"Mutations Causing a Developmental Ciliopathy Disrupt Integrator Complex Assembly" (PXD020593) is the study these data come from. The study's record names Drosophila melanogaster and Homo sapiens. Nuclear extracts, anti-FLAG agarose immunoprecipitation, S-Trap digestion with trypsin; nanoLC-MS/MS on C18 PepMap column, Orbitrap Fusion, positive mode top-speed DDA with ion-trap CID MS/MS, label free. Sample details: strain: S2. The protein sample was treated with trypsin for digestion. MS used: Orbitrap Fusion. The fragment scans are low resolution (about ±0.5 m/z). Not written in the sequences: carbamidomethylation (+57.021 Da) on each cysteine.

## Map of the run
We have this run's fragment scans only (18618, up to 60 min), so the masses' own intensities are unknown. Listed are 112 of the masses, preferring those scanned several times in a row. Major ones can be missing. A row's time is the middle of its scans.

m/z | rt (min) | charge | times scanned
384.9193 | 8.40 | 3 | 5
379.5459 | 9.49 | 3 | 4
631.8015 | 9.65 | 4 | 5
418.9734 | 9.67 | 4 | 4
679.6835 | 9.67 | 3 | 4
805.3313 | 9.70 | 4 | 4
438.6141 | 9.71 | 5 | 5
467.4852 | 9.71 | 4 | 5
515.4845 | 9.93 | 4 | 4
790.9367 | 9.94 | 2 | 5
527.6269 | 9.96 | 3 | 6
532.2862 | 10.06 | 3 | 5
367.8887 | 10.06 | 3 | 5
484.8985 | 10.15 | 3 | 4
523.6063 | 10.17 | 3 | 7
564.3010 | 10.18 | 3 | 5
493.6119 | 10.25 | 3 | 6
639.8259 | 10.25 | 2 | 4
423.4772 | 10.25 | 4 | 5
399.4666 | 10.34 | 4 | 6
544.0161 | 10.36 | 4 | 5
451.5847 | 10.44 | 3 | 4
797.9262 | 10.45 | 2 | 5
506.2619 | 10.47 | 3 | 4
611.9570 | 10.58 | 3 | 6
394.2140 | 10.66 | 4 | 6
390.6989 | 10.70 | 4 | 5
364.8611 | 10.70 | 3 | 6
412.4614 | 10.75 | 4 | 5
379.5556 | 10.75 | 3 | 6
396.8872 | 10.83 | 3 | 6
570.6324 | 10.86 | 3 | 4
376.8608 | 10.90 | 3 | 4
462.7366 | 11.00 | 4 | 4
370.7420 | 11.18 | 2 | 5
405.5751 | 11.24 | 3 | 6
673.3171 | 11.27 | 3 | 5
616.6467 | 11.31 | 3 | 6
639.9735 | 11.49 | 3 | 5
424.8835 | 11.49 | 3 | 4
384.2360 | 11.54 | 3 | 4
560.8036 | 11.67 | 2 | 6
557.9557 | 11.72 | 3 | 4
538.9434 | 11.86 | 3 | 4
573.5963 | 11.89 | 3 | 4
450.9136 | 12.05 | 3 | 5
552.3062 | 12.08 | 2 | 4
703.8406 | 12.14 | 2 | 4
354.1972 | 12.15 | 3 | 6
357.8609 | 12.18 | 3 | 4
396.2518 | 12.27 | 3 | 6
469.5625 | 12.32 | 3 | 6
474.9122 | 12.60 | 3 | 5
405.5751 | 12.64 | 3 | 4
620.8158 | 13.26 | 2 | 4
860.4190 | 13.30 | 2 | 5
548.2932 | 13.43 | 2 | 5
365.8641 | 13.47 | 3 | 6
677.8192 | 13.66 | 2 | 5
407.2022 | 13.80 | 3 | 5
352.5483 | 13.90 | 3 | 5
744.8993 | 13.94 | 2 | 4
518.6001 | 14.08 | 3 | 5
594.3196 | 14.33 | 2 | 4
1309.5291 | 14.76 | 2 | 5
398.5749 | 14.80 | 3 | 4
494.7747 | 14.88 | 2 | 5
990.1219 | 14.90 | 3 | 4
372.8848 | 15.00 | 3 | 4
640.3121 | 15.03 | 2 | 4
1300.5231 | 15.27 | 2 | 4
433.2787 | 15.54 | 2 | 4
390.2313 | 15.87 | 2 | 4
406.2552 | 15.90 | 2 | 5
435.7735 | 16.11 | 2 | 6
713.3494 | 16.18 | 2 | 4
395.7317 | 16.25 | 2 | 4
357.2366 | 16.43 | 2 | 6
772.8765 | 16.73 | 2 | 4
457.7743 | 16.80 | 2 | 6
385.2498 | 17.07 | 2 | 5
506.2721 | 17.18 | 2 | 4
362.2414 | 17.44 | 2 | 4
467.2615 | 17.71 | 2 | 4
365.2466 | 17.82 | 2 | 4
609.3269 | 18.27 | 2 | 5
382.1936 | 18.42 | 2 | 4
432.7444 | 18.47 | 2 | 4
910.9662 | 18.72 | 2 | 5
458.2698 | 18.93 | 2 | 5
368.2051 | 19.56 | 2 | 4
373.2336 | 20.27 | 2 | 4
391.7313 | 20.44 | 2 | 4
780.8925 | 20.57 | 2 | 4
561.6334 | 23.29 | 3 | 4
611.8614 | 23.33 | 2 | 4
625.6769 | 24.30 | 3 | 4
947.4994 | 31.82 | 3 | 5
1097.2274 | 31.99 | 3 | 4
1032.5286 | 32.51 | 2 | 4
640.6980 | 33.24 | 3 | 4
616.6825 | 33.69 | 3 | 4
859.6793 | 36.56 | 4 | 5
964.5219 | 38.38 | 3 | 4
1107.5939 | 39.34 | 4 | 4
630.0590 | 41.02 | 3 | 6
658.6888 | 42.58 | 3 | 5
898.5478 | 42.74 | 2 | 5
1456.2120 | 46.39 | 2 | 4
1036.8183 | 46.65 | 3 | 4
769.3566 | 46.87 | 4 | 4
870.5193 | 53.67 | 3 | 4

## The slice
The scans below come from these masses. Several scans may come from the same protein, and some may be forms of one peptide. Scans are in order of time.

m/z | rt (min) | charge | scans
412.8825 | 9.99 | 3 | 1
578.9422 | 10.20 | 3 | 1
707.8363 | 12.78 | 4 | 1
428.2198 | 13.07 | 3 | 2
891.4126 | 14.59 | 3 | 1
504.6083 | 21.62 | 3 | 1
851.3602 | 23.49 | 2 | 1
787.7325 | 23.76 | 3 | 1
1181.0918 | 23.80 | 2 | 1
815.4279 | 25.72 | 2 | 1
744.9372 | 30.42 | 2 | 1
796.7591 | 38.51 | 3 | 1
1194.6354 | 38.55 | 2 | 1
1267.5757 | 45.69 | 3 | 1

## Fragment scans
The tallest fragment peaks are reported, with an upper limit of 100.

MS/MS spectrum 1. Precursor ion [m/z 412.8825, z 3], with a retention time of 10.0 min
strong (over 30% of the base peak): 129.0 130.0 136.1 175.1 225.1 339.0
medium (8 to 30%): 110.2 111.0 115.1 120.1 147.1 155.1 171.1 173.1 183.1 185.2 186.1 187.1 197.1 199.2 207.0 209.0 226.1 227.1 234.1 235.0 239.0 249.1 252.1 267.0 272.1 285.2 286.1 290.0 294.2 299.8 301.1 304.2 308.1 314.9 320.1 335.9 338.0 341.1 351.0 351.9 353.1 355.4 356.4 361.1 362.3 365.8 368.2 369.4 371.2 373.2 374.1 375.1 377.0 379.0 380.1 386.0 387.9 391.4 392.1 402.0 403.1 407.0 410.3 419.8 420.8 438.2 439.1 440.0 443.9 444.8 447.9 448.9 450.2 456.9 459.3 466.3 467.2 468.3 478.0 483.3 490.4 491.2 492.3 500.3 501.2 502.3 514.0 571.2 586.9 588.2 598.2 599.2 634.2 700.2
Rank 1: SHNVVESLHSK (highly likely)
From: T-complex protein 1 subunit epsilon (CCT5, Q7KKI0)
Annotated peaks: 129.0 is y1-18, 339.0 is b3, 225.1 is b2, 438.2 is b4, 147.1 is y1, 371.2 is y3, 197.1 is a2, 571.2 is y5, 234.1 is y2

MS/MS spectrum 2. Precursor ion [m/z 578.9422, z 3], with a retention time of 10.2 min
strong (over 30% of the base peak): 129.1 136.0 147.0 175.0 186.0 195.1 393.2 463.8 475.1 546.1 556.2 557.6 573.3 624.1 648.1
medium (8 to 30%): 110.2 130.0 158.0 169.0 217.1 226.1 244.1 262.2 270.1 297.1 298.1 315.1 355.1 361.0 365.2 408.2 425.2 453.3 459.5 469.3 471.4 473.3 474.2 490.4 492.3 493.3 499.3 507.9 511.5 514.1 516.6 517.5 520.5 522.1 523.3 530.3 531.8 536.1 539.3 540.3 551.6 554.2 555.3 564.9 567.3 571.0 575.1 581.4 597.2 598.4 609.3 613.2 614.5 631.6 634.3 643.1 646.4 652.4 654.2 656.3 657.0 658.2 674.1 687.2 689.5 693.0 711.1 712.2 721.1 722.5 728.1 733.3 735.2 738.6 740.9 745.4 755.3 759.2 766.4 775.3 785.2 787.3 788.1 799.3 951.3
Rank 1: ANELNNKYNQANADR (almost certain)
From: Lamin Dm0 (Lam, P08928)
Annotated peaks: 136.0 is Imm-Y, 573.3 is parent-18(3+), 475.1 is y4, 546.1 is y5, 175.0 is y1, 186.0 is b2, 654.2 is y11(2+), 951.3 is y8, 775.3 is y13(2+), 315.1 is b3, 788.1 is y7, 674.1 is y6, 540.3 is y9(2+), 597.2 is y10(2+), 361.0 is y3, 656.3 is b6 or y6-18

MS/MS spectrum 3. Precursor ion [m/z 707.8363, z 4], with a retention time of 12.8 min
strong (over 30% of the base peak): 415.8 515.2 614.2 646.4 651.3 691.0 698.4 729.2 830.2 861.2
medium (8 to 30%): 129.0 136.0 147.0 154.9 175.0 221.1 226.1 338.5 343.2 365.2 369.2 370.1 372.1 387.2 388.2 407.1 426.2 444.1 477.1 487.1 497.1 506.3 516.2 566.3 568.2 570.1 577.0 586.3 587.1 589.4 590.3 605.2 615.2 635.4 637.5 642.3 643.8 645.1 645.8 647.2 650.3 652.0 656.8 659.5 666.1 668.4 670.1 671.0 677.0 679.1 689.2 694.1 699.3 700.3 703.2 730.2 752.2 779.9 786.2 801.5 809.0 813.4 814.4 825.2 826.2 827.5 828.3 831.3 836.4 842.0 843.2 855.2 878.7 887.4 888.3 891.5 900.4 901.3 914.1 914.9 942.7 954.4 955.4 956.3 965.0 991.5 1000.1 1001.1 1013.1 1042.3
Rank 1: RSVTAVDGNEQLYHQQGDPQQSNEK (almost certain)
From: Lamin Dm0 (Lam, P08928)
Annotated peaks: 515.2 is b5 or b10(2+), 830.2 is y7, 415.8 is y7(2+), 614.2 is b6, 729.2 is b7, 698.4 is y12(2+), 831.3 is y7 isotope, 836.4 is y14(2+), 786.2 is b8 or b14(2+), 900.4 is b9 or y15(2+), 1000.1 is b18(2+), 730.2 is b7 isotope, 477.1 is y4, 605.2 is y5, 779.9 is y13(2+), 965.0 is y16(2+), 136.0 is Imm-Y, 147.0 is y1, 444.1 is b4, 365.2 is b7(2+), 914.1 is b16(2+), 497.1 is b5-18

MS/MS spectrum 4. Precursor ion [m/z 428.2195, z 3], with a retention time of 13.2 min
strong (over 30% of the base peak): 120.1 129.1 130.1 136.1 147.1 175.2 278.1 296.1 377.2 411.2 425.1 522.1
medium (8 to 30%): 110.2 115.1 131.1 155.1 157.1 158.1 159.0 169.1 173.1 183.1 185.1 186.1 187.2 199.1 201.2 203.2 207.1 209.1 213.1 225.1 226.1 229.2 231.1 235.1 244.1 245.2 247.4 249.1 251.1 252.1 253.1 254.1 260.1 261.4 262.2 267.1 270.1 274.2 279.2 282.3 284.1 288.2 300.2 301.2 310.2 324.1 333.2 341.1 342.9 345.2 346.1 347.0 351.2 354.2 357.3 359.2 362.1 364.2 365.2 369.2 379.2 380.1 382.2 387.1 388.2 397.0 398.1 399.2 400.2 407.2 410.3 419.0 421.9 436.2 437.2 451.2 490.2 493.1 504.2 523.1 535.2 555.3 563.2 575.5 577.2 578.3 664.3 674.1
Rank 1: ASHEPPSSLVMK (almost certain)
From: Lamin Dm0 (Lam, P08928)
Annotated peaks: 129.1 is y1-18, 278.1 is y2, 147.1 is y1, 522.1 is b5, 377.2 is y3, 425.1 is b4, 296.1 is b3, 577.2 is y5, 664.3 is y6, 260.1 is y2-18, 490.2 is y4, 310.2 is b6(2+), 523.1 is b5 isotope, 504.2 is b5-18, 159.0 is b2, 359.2 is y3-18, 578.3 is y5 isotope

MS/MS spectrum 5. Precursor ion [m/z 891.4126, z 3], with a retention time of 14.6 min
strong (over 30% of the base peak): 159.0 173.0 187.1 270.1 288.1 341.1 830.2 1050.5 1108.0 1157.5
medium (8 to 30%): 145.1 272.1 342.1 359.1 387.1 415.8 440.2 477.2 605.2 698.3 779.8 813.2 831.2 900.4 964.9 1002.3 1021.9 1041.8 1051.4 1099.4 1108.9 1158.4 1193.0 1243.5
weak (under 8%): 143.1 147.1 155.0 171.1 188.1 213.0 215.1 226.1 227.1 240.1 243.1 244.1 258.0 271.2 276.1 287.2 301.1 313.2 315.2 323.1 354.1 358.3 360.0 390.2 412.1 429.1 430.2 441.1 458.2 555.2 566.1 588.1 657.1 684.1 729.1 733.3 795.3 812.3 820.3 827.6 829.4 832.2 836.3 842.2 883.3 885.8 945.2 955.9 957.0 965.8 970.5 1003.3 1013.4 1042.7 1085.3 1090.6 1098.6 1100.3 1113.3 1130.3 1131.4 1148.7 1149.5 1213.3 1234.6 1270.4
Against scan 3, this peptide measures about 156.10 Da lighter. The peaks in common include that scan's y1, y4, y5, y7, y7(2+), y12(2+), y13(2+) and y16(2+). Moved by the same mass: scan 3's b4 to 288.1 (b3 here), b6 to 458.2 (b5 here).
Rank 1: SVTAVDGNEQLYHQQGDPQQSNEK (almost certain)
From: Lamin Dm0 (Lam, P08928)
Annotated peaks: 830.2 is y7, 1108.0 is y19(2+), 159.0 is a2, 341.1 is b4-18, 1050.5 is y18(2+), 187.1 is b2, 1157.5 is y20(2+), 270.1 is b3-18, 288.1 is b3, 359.1 is b4, 831.2 is y7 isotope, 1099.4 is y19-17(2+) or y19-18(2+), 477.2 is y4, 698.3 is y12(2+), 1002.3 is y9, 1193.0 is y21(2+), 779.8 is y13(2+), 1021.9 is y17(2+), 605.2 is y5, 900.4 is y15(2+), 1041.8 is y18-18(2+) or y18-17(2+), 440.2 is b5-18, 964.9 is y16(2+), 415.8 is y7(2+), 813.2 is y7-17, 1243.5 is y22(2+), 1130.3 is y10, 1098.6 is b20(2+), 390.2 is y3, 970.5 is b18(2+), 360.0 is b4 isotope, 458.2 is b5, 258.0 is y2-18, 1003.3 is y9 isotope, 555.2 is b6-18, 733.3 is y6, 945.2 is y8, 1131.4 is y10 isotope, 276.1 is y2, 147.1 is y1, 441.1 is b5-18 isotope, 812.3 is y7-18

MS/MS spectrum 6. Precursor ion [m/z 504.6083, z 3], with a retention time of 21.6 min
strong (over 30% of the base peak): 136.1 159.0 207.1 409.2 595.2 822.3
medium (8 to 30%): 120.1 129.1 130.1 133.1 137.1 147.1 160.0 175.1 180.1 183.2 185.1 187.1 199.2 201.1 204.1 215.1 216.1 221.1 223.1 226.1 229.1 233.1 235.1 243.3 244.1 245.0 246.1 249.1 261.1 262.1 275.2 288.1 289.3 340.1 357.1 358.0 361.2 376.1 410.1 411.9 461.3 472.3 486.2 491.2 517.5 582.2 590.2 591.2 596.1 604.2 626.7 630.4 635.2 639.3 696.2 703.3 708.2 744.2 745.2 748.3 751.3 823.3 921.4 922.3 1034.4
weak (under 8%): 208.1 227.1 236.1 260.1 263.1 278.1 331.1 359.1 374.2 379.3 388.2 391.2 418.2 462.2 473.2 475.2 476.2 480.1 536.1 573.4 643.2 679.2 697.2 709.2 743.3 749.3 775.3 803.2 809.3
Rank 1: AYNELVAFKDTIK (almost certain)
From: Chaperonin containing TCP1 subunit 6 (CCT6, Q9VXQ5)
Annotated peaks: 136.1 is Imm-Y, 207.1 is a2, 822.3 is y7, 235.1 is b2, 120.1 is Imm-F, 147.1 is y1, 921.4 is y8, 639.3 is y11(2+), 582.2 is y10(2+), 751.3 is y6, 604.2 is y5, 376.1 is y6(2+), 823.3 is y7 isotope, 626.7 is b11(2+), 922.3 is y8 isotope, 1034.4 is y9, 411.9 is y7(2+), 361.2 is y3, 461.3 is y8(2+), 476.2 is y4, 260.1 is y2, 743.3 is b7-18, 331.1 is b3-18

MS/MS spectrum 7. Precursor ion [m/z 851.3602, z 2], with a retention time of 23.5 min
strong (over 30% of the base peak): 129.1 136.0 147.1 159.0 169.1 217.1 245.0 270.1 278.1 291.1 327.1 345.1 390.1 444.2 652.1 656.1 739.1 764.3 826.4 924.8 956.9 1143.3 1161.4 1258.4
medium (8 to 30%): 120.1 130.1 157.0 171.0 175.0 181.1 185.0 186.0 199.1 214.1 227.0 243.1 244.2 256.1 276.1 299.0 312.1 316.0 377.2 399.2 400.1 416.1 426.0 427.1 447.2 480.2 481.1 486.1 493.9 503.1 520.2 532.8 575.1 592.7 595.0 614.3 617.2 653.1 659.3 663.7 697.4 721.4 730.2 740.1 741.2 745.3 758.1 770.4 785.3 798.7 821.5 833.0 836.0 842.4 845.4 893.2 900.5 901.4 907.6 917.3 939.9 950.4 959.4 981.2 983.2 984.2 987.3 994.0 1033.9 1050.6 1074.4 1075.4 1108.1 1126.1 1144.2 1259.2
Rank 1: SSLGVDCMLSGDSDMK (almost certain)
From: T-complex protein 1 subunit epsilon (CCT5, Q7KKI0)
Annotated peaks: 739.1 is y7, 444.2 is b5, 345.1 is b4, 129.1 is y1-18, 147.1 is y1, 1258.4 is y11, 270.1 is b3-18, 278.1 is y2, 327.1 is b4-18, 652.1 is y6, 1143.3 is y10, 764.3 is y14(2+), 480.2 is y4, 740.1 is y7 isotope, 175.0 is b2, 842.4 is parent-18(2+), 1144.2 is y10 isotope, 1259.2 is y11 isotope, 653.1 is y6 isotope, 157.0 is b2-18, 983.2 is y9, 416.1 is a5

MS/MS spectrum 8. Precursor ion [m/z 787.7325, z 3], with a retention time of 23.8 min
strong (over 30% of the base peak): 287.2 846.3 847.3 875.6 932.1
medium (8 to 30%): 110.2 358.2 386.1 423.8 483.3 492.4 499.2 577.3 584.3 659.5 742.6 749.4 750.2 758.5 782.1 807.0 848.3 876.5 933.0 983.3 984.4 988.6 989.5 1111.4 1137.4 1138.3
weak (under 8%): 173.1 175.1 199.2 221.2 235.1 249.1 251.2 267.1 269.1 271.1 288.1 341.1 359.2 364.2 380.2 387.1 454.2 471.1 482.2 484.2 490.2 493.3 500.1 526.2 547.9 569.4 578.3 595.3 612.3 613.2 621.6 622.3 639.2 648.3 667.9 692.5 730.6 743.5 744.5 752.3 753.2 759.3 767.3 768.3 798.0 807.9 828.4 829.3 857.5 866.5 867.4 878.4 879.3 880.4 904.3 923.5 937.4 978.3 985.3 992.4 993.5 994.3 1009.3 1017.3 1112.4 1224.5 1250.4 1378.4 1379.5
Rank 1: DGNVLLHEMQIQHPTASMIAR (almost certain)
From: Chaperonin containing TCP1 subunit 6 (CCT6, Q9VXQ5)
Annotated peaks: 846.3 is y8, 875.6 is y15(2+), 847.3 is y8 isotope, 287.2 is b3, 932.1 is y16(2+), 988.6 is y17(2+), 749.4 is y7 or b7, 983.3 is y9, 386.1 is b4, 807.0 is y14(2+) or b14(2+), 423.8 is y8(2+), 584.3 is a6 or y15(3+), 110.2 is Imm-H, 492.4 is y9(2+), 984.4 is y9 isotope, 358.2 is a4, 742.6 is y13(2+), 499.2 is b5, 659.5 is y17(3+), 758.5 is b13(2+), 1137.4 is b10, 1111.4 is y10, 1138.3 is b10 isotope, 577.3 is y5, 175.1 is y1, 648.3 is y6, 612.3 is b6, 482.2 is b5-17, 878.4 is b8, 1112.4 is y10 isotope, 173.1 is b2, 595.3 is b6-17, 387.1 is b4 isotope, 578.3 is y5 isotope, 857.5 is b15(2+), 828.4 is y8-18, 269.1 is b3-18, 879.3 is b8 isotope, 500.1 is b5 isotope, 992.4 is b9-17, 490.2 is y4

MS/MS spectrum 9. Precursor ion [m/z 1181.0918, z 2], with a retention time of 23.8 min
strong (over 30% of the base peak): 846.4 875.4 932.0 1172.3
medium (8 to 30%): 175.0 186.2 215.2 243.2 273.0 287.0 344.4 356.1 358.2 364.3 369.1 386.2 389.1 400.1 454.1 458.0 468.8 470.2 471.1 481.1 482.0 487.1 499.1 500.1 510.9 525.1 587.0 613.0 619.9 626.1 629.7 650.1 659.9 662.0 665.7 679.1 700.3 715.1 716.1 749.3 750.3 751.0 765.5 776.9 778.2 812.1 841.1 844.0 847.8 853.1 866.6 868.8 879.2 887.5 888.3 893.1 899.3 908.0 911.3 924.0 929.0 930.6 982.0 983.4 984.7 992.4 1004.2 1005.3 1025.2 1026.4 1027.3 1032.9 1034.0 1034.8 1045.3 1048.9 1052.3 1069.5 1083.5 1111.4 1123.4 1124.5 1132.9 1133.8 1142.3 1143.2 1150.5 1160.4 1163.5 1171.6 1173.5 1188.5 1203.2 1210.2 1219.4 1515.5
The same neutral mass as scan 8, at another charge and at about the same time. Recurring here: that scan's b4, b5, y1, y8, y9, y10, y15(2+) and y16(2+).
Rank 1: DGNVLLHEMQIQHPTASMIAR (almost certain)
From: Chaperonin containing TCP1 subunit 6 (CCT6, Q9VXQ5)
Annotated peaks: 846.4 is y8, 1172.3 is parent-18(2+), 875.4 is y15(2+), 932.0 is y16(2+), 175.0 is y1, 749.3 is y7 or b7, 992.4 is b9-17, 481.1 is b5-18, 358.2 is a4, 386.2 is b4, 1111.4 is y10, 983.4 is y9, 287.0 is b3, 369.1 is b4-17, 499.1 is b5

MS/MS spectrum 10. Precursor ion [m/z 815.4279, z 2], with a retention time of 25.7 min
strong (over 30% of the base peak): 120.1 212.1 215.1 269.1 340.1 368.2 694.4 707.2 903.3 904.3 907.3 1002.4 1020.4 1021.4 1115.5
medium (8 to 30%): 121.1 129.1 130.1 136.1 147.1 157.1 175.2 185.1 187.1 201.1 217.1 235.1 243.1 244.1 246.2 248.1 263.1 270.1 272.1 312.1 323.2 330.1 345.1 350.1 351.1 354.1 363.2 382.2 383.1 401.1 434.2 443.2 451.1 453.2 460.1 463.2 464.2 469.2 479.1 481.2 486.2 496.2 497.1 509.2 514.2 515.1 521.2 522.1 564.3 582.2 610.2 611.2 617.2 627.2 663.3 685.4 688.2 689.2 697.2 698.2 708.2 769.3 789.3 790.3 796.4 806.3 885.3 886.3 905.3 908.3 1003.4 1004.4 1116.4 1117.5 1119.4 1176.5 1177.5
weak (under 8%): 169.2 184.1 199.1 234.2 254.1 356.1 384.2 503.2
Rank 1: IEPNGVITVWSADTK (almost certain)
From: Lamin Dm0 (Lam, P08928)
Annotated peaks: 694.4 is y13(2+), 1020.4 is y9, 907.3 is y8, 707.2 is y6, 215.1 is a2, 1021.4 is y9 isotope, 340.1 is b3, 1176.5 is y11, 908.3 is y8 isotope, 521.2 is y5, 248.1 is y2, 243.1 is b2, 708.2 is y6 isotope, 610.2 is b6, 789.3 is y7-17, 147.1 is y1, 582.2 is a6, 1177.5 is y11 isotope, 434.2 is y4, 1119.4 is y10, 312.1 is a3, 790.3 is y7-17 isotope, 345.1 is y3-18, 611.2 is b6 isotope, 363.2 is y3, 522.1 is y5 isotope, 503.2 is y5-18

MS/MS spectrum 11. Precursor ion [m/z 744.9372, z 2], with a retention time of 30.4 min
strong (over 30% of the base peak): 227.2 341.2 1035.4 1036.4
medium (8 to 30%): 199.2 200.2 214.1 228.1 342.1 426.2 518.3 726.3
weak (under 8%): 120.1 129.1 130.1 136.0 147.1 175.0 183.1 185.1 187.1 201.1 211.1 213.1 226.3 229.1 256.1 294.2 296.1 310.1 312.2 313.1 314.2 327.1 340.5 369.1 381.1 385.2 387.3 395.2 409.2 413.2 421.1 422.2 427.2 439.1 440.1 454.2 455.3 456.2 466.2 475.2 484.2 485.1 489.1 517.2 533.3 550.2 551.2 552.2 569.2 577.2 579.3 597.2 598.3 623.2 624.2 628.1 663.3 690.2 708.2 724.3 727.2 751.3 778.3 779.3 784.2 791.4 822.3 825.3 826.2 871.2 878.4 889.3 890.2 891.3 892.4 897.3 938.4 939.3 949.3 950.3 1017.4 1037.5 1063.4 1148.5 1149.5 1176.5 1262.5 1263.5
Rank 1: ILNIPLTTALEYK (almost certain)
From: Eukaryotic translation initiation factor 4E homologous protein, isoform D (eIF4EHP, A0A0B4JDB9)
Annotated peaks: 1035.4 is y9, 341.2 is b3, 1036.4 is y9 isotope, 227.2 is b2, 199.2 is a2, 426.2 is a4, 518.3 is y9(2+), 313.1 is a3, 454.2 is b4, 825.3 is y7, 552.2 is y4, 1148.5 is y10, 1262.5 is y11, 310.1 is y2, 623.2 is y5, 938.4 is y8, 724.3 is y6, 136.0 is Imm-Y, 147.1 is y1, 1149.5 is y10 isotope, 439.1 is y3, 826.2 is y7 isotope, 1263.5 is y11 isotope, 421.1 is y3-18, 624.2 is y5 isotope, 533.3 is b5-18, 455.3 is b4 isotope, 939.3 is y8 isotope

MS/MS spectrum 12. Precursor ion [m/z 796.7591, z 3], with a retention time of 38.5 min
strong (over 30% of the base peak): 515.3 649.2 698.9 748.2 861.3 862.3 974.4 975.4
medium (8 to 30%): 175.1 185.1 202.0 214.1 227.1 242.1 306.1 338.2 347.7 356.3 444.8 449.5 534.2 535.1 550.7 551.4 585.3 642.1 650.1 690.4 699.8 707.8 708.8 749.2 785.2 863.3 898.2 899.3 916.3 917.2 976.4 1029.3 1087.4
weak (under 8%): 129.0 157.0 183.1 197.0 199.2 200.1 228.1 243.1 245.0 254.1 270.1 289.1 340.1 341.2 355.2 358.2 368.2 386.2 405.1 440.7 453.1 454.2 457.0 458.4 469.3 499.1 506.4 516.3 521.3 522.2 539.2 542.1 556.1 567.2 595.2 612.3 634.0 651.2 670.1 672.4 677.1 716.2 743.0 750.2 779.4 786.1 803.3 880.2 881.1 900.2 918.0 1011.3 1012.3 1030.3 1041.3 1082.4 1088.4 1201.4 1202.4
Rank 1: QILNSCSIIASNLLLVDEVMR (almost certain)
From: Chaperonin containing TCP1 subunit 6 (CCT6, Q9VXQ5)
Annotated peaks: 861.3 is y7, 748.2 is y6, 974.4 is y8, 649.2 is y5, 515.3 is b9(2+), 862.3 is y7 isotope, 975.4 is y8 isotope, 698.9 is b13-18(2+), 534.2 is y4, 749.2 is y6 isotope, 916.3 is b8, 707.8 is b13(2+), 550.7 is b10(2+), 899.3 is b8-17, 898.2 is b8-18, 785.2 is b7-18, 175.1 is y1, 1087.4 is y9, 917.2 is b8 isotope, 585.3 is b11-18(2+), 650.1 is y5 isotope, 535.1 is y4 isotope, 642.1 is b12-18(2+), 242.1 is b2, 306.1 is y2, 1029.3 is b9, 1088.4 is y9 isotope, 405.1 is y3, 786.1 is b7-18 isotope, 1201.4 is y10, 900.2 is b8-17 isotope, 803.3 is b7, 1012.3 is b9-17, 716.2 is b6, 1030.3 is b9 isotope, 556.1 is b5, 157.0 is y1-18, 1082.4 is b10-18

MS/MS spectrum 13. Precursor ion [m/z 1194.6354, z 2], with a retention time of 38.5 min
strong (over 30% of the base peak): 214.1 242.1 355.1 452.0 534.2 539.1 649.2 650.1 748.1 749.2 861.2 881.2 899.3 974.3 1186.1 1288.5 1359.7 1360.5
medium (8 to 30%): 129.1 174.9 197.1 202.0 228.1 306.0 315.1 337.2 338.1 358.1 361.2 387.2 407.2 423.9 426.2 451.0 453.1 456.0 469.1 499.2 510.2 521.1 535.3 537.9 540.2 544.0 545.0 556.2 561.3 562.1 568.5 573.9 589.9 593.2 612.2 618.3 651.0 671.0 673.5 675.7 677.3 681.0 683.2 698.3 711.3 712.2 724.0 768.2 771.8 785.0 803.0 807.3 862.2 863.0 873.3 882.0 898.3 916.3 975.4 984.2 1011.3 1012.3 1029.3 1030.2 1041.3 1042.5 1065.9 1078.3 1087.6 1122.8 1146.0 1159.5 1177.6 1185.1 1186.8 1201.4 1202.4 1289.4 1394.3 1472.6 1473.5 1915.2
Same neutral mass as scan 12, in a different charge state and at about the same time. The peaks in common include scan 12's y2, y4, y5, y6, y7, y8, y9 and y10.
Rank 1: QILNSCSIIASNLLLVDEVMR (almost certain)
From: Chaperonin containing TCP1 subunit 6 (CCT6, Q9VXQ5)
Annotated peaks: 649.2 is y5, 861.2 is y7, 214.1 is a2, 748.1 is y6, 242.1 is b2, 534.2 is y4, 974.3 is y8, 539.1 is b5-17, 452.0 is b4-17, 899.3 is b8-17, 355.1 is b3, 650.1 is y5 isotope, 1288.5 is y11, 1359.7 is y12, 1289.4 is y11 isotope, 862.2 is y7 isotope, 338.1 is b3-17, 698.3 is b6-18, 975.4 is y8 isotope, 1087.6 is y9, 556.2 is b5, 1012.3 is b9-17, 535.3 is y4 isotope, 1201.4 is y10, 469.1 is b4, 451.0 is b4-18, 1011.3 is b9-18, 540.2 is b5-17 isotope, 306.0 is y2, 337.2 is b3-18, 898.3 is b8-18, 174.9 is y1, 1472.6 is y13, 803.0 is b7, 1029.3 is b9, 916.3 is b8

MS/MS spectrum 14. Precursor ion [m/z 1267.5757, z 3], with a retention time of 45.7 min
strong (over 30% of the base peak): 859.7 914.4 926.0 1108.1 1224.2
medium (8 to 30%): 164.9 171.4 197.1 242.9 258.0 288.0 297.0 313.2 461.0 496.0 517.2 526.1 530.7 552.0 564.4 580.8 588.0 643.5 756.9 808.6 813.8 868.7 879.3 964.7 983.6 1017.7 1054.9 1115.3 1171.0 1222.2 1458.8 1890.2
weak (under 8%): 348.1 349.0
Rank 1: none found

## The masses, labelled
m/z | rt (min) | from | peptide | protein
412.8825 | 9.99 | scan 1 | SHNVVESLHSK | CCT5
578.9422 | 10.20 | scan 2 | ANELNNKYNQANADR | Lam
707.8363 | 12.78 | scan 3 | RSVTAVDGNEQLYHQQGDPQQSNEK | Lam
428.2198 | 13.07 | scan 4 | ASHEPPSSLVMK | Lam
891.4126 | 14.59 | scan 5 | SVTAVDGNEQLYHQQGDPQQSNEK | Lam
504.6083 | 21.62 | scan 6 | AYNELVAFKDTIK | CCT6
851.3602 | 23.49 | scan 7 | SSLGVDCMLSGDSDMK | CCT5
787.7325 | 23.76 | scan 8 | DGNVLLHEMQIQHPTASMIAR | CCT6
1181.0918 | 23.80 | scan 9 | DGNVLLHEMQIQHPTASMIAR | CCT6
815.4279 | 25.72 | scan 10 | IEPNGVITVWSADTK | Lam
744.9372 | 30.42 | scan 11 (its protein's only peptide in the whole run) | ILNIPLTTALEYK | eIF4EHP (rests on one peptide)
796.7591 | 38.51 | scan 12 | QILNSCSIIASNLLLVDEVMR | CCT6
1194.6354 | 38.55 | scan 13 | QILNSCSIIASNLLLVDEVMR | CCT6
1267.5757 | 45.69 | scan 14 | unassigned | -

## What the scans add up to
- Scans 1 and 7: 2 peptides of T-complex protein 1 subunit epsilon (CCT5, Q7KKI0). These scans cover residues 488-514 of its 542 residues.
- Scans 2, 3, 4, 5 and 10: 5 peptides of Lamin Dm0 (Lam, P08928). These scans cover residues 164-178, 523-549 and 594-618 of its 622 residues.
- Scans 6, 8, 9, 12 and 13: 3 peptides of Chaperonin containing TCP1 subunit 6 (CCT6, Q9VXQ5). These scans cover residues 59-79, 420-432 and 505-525 of its 533 residues.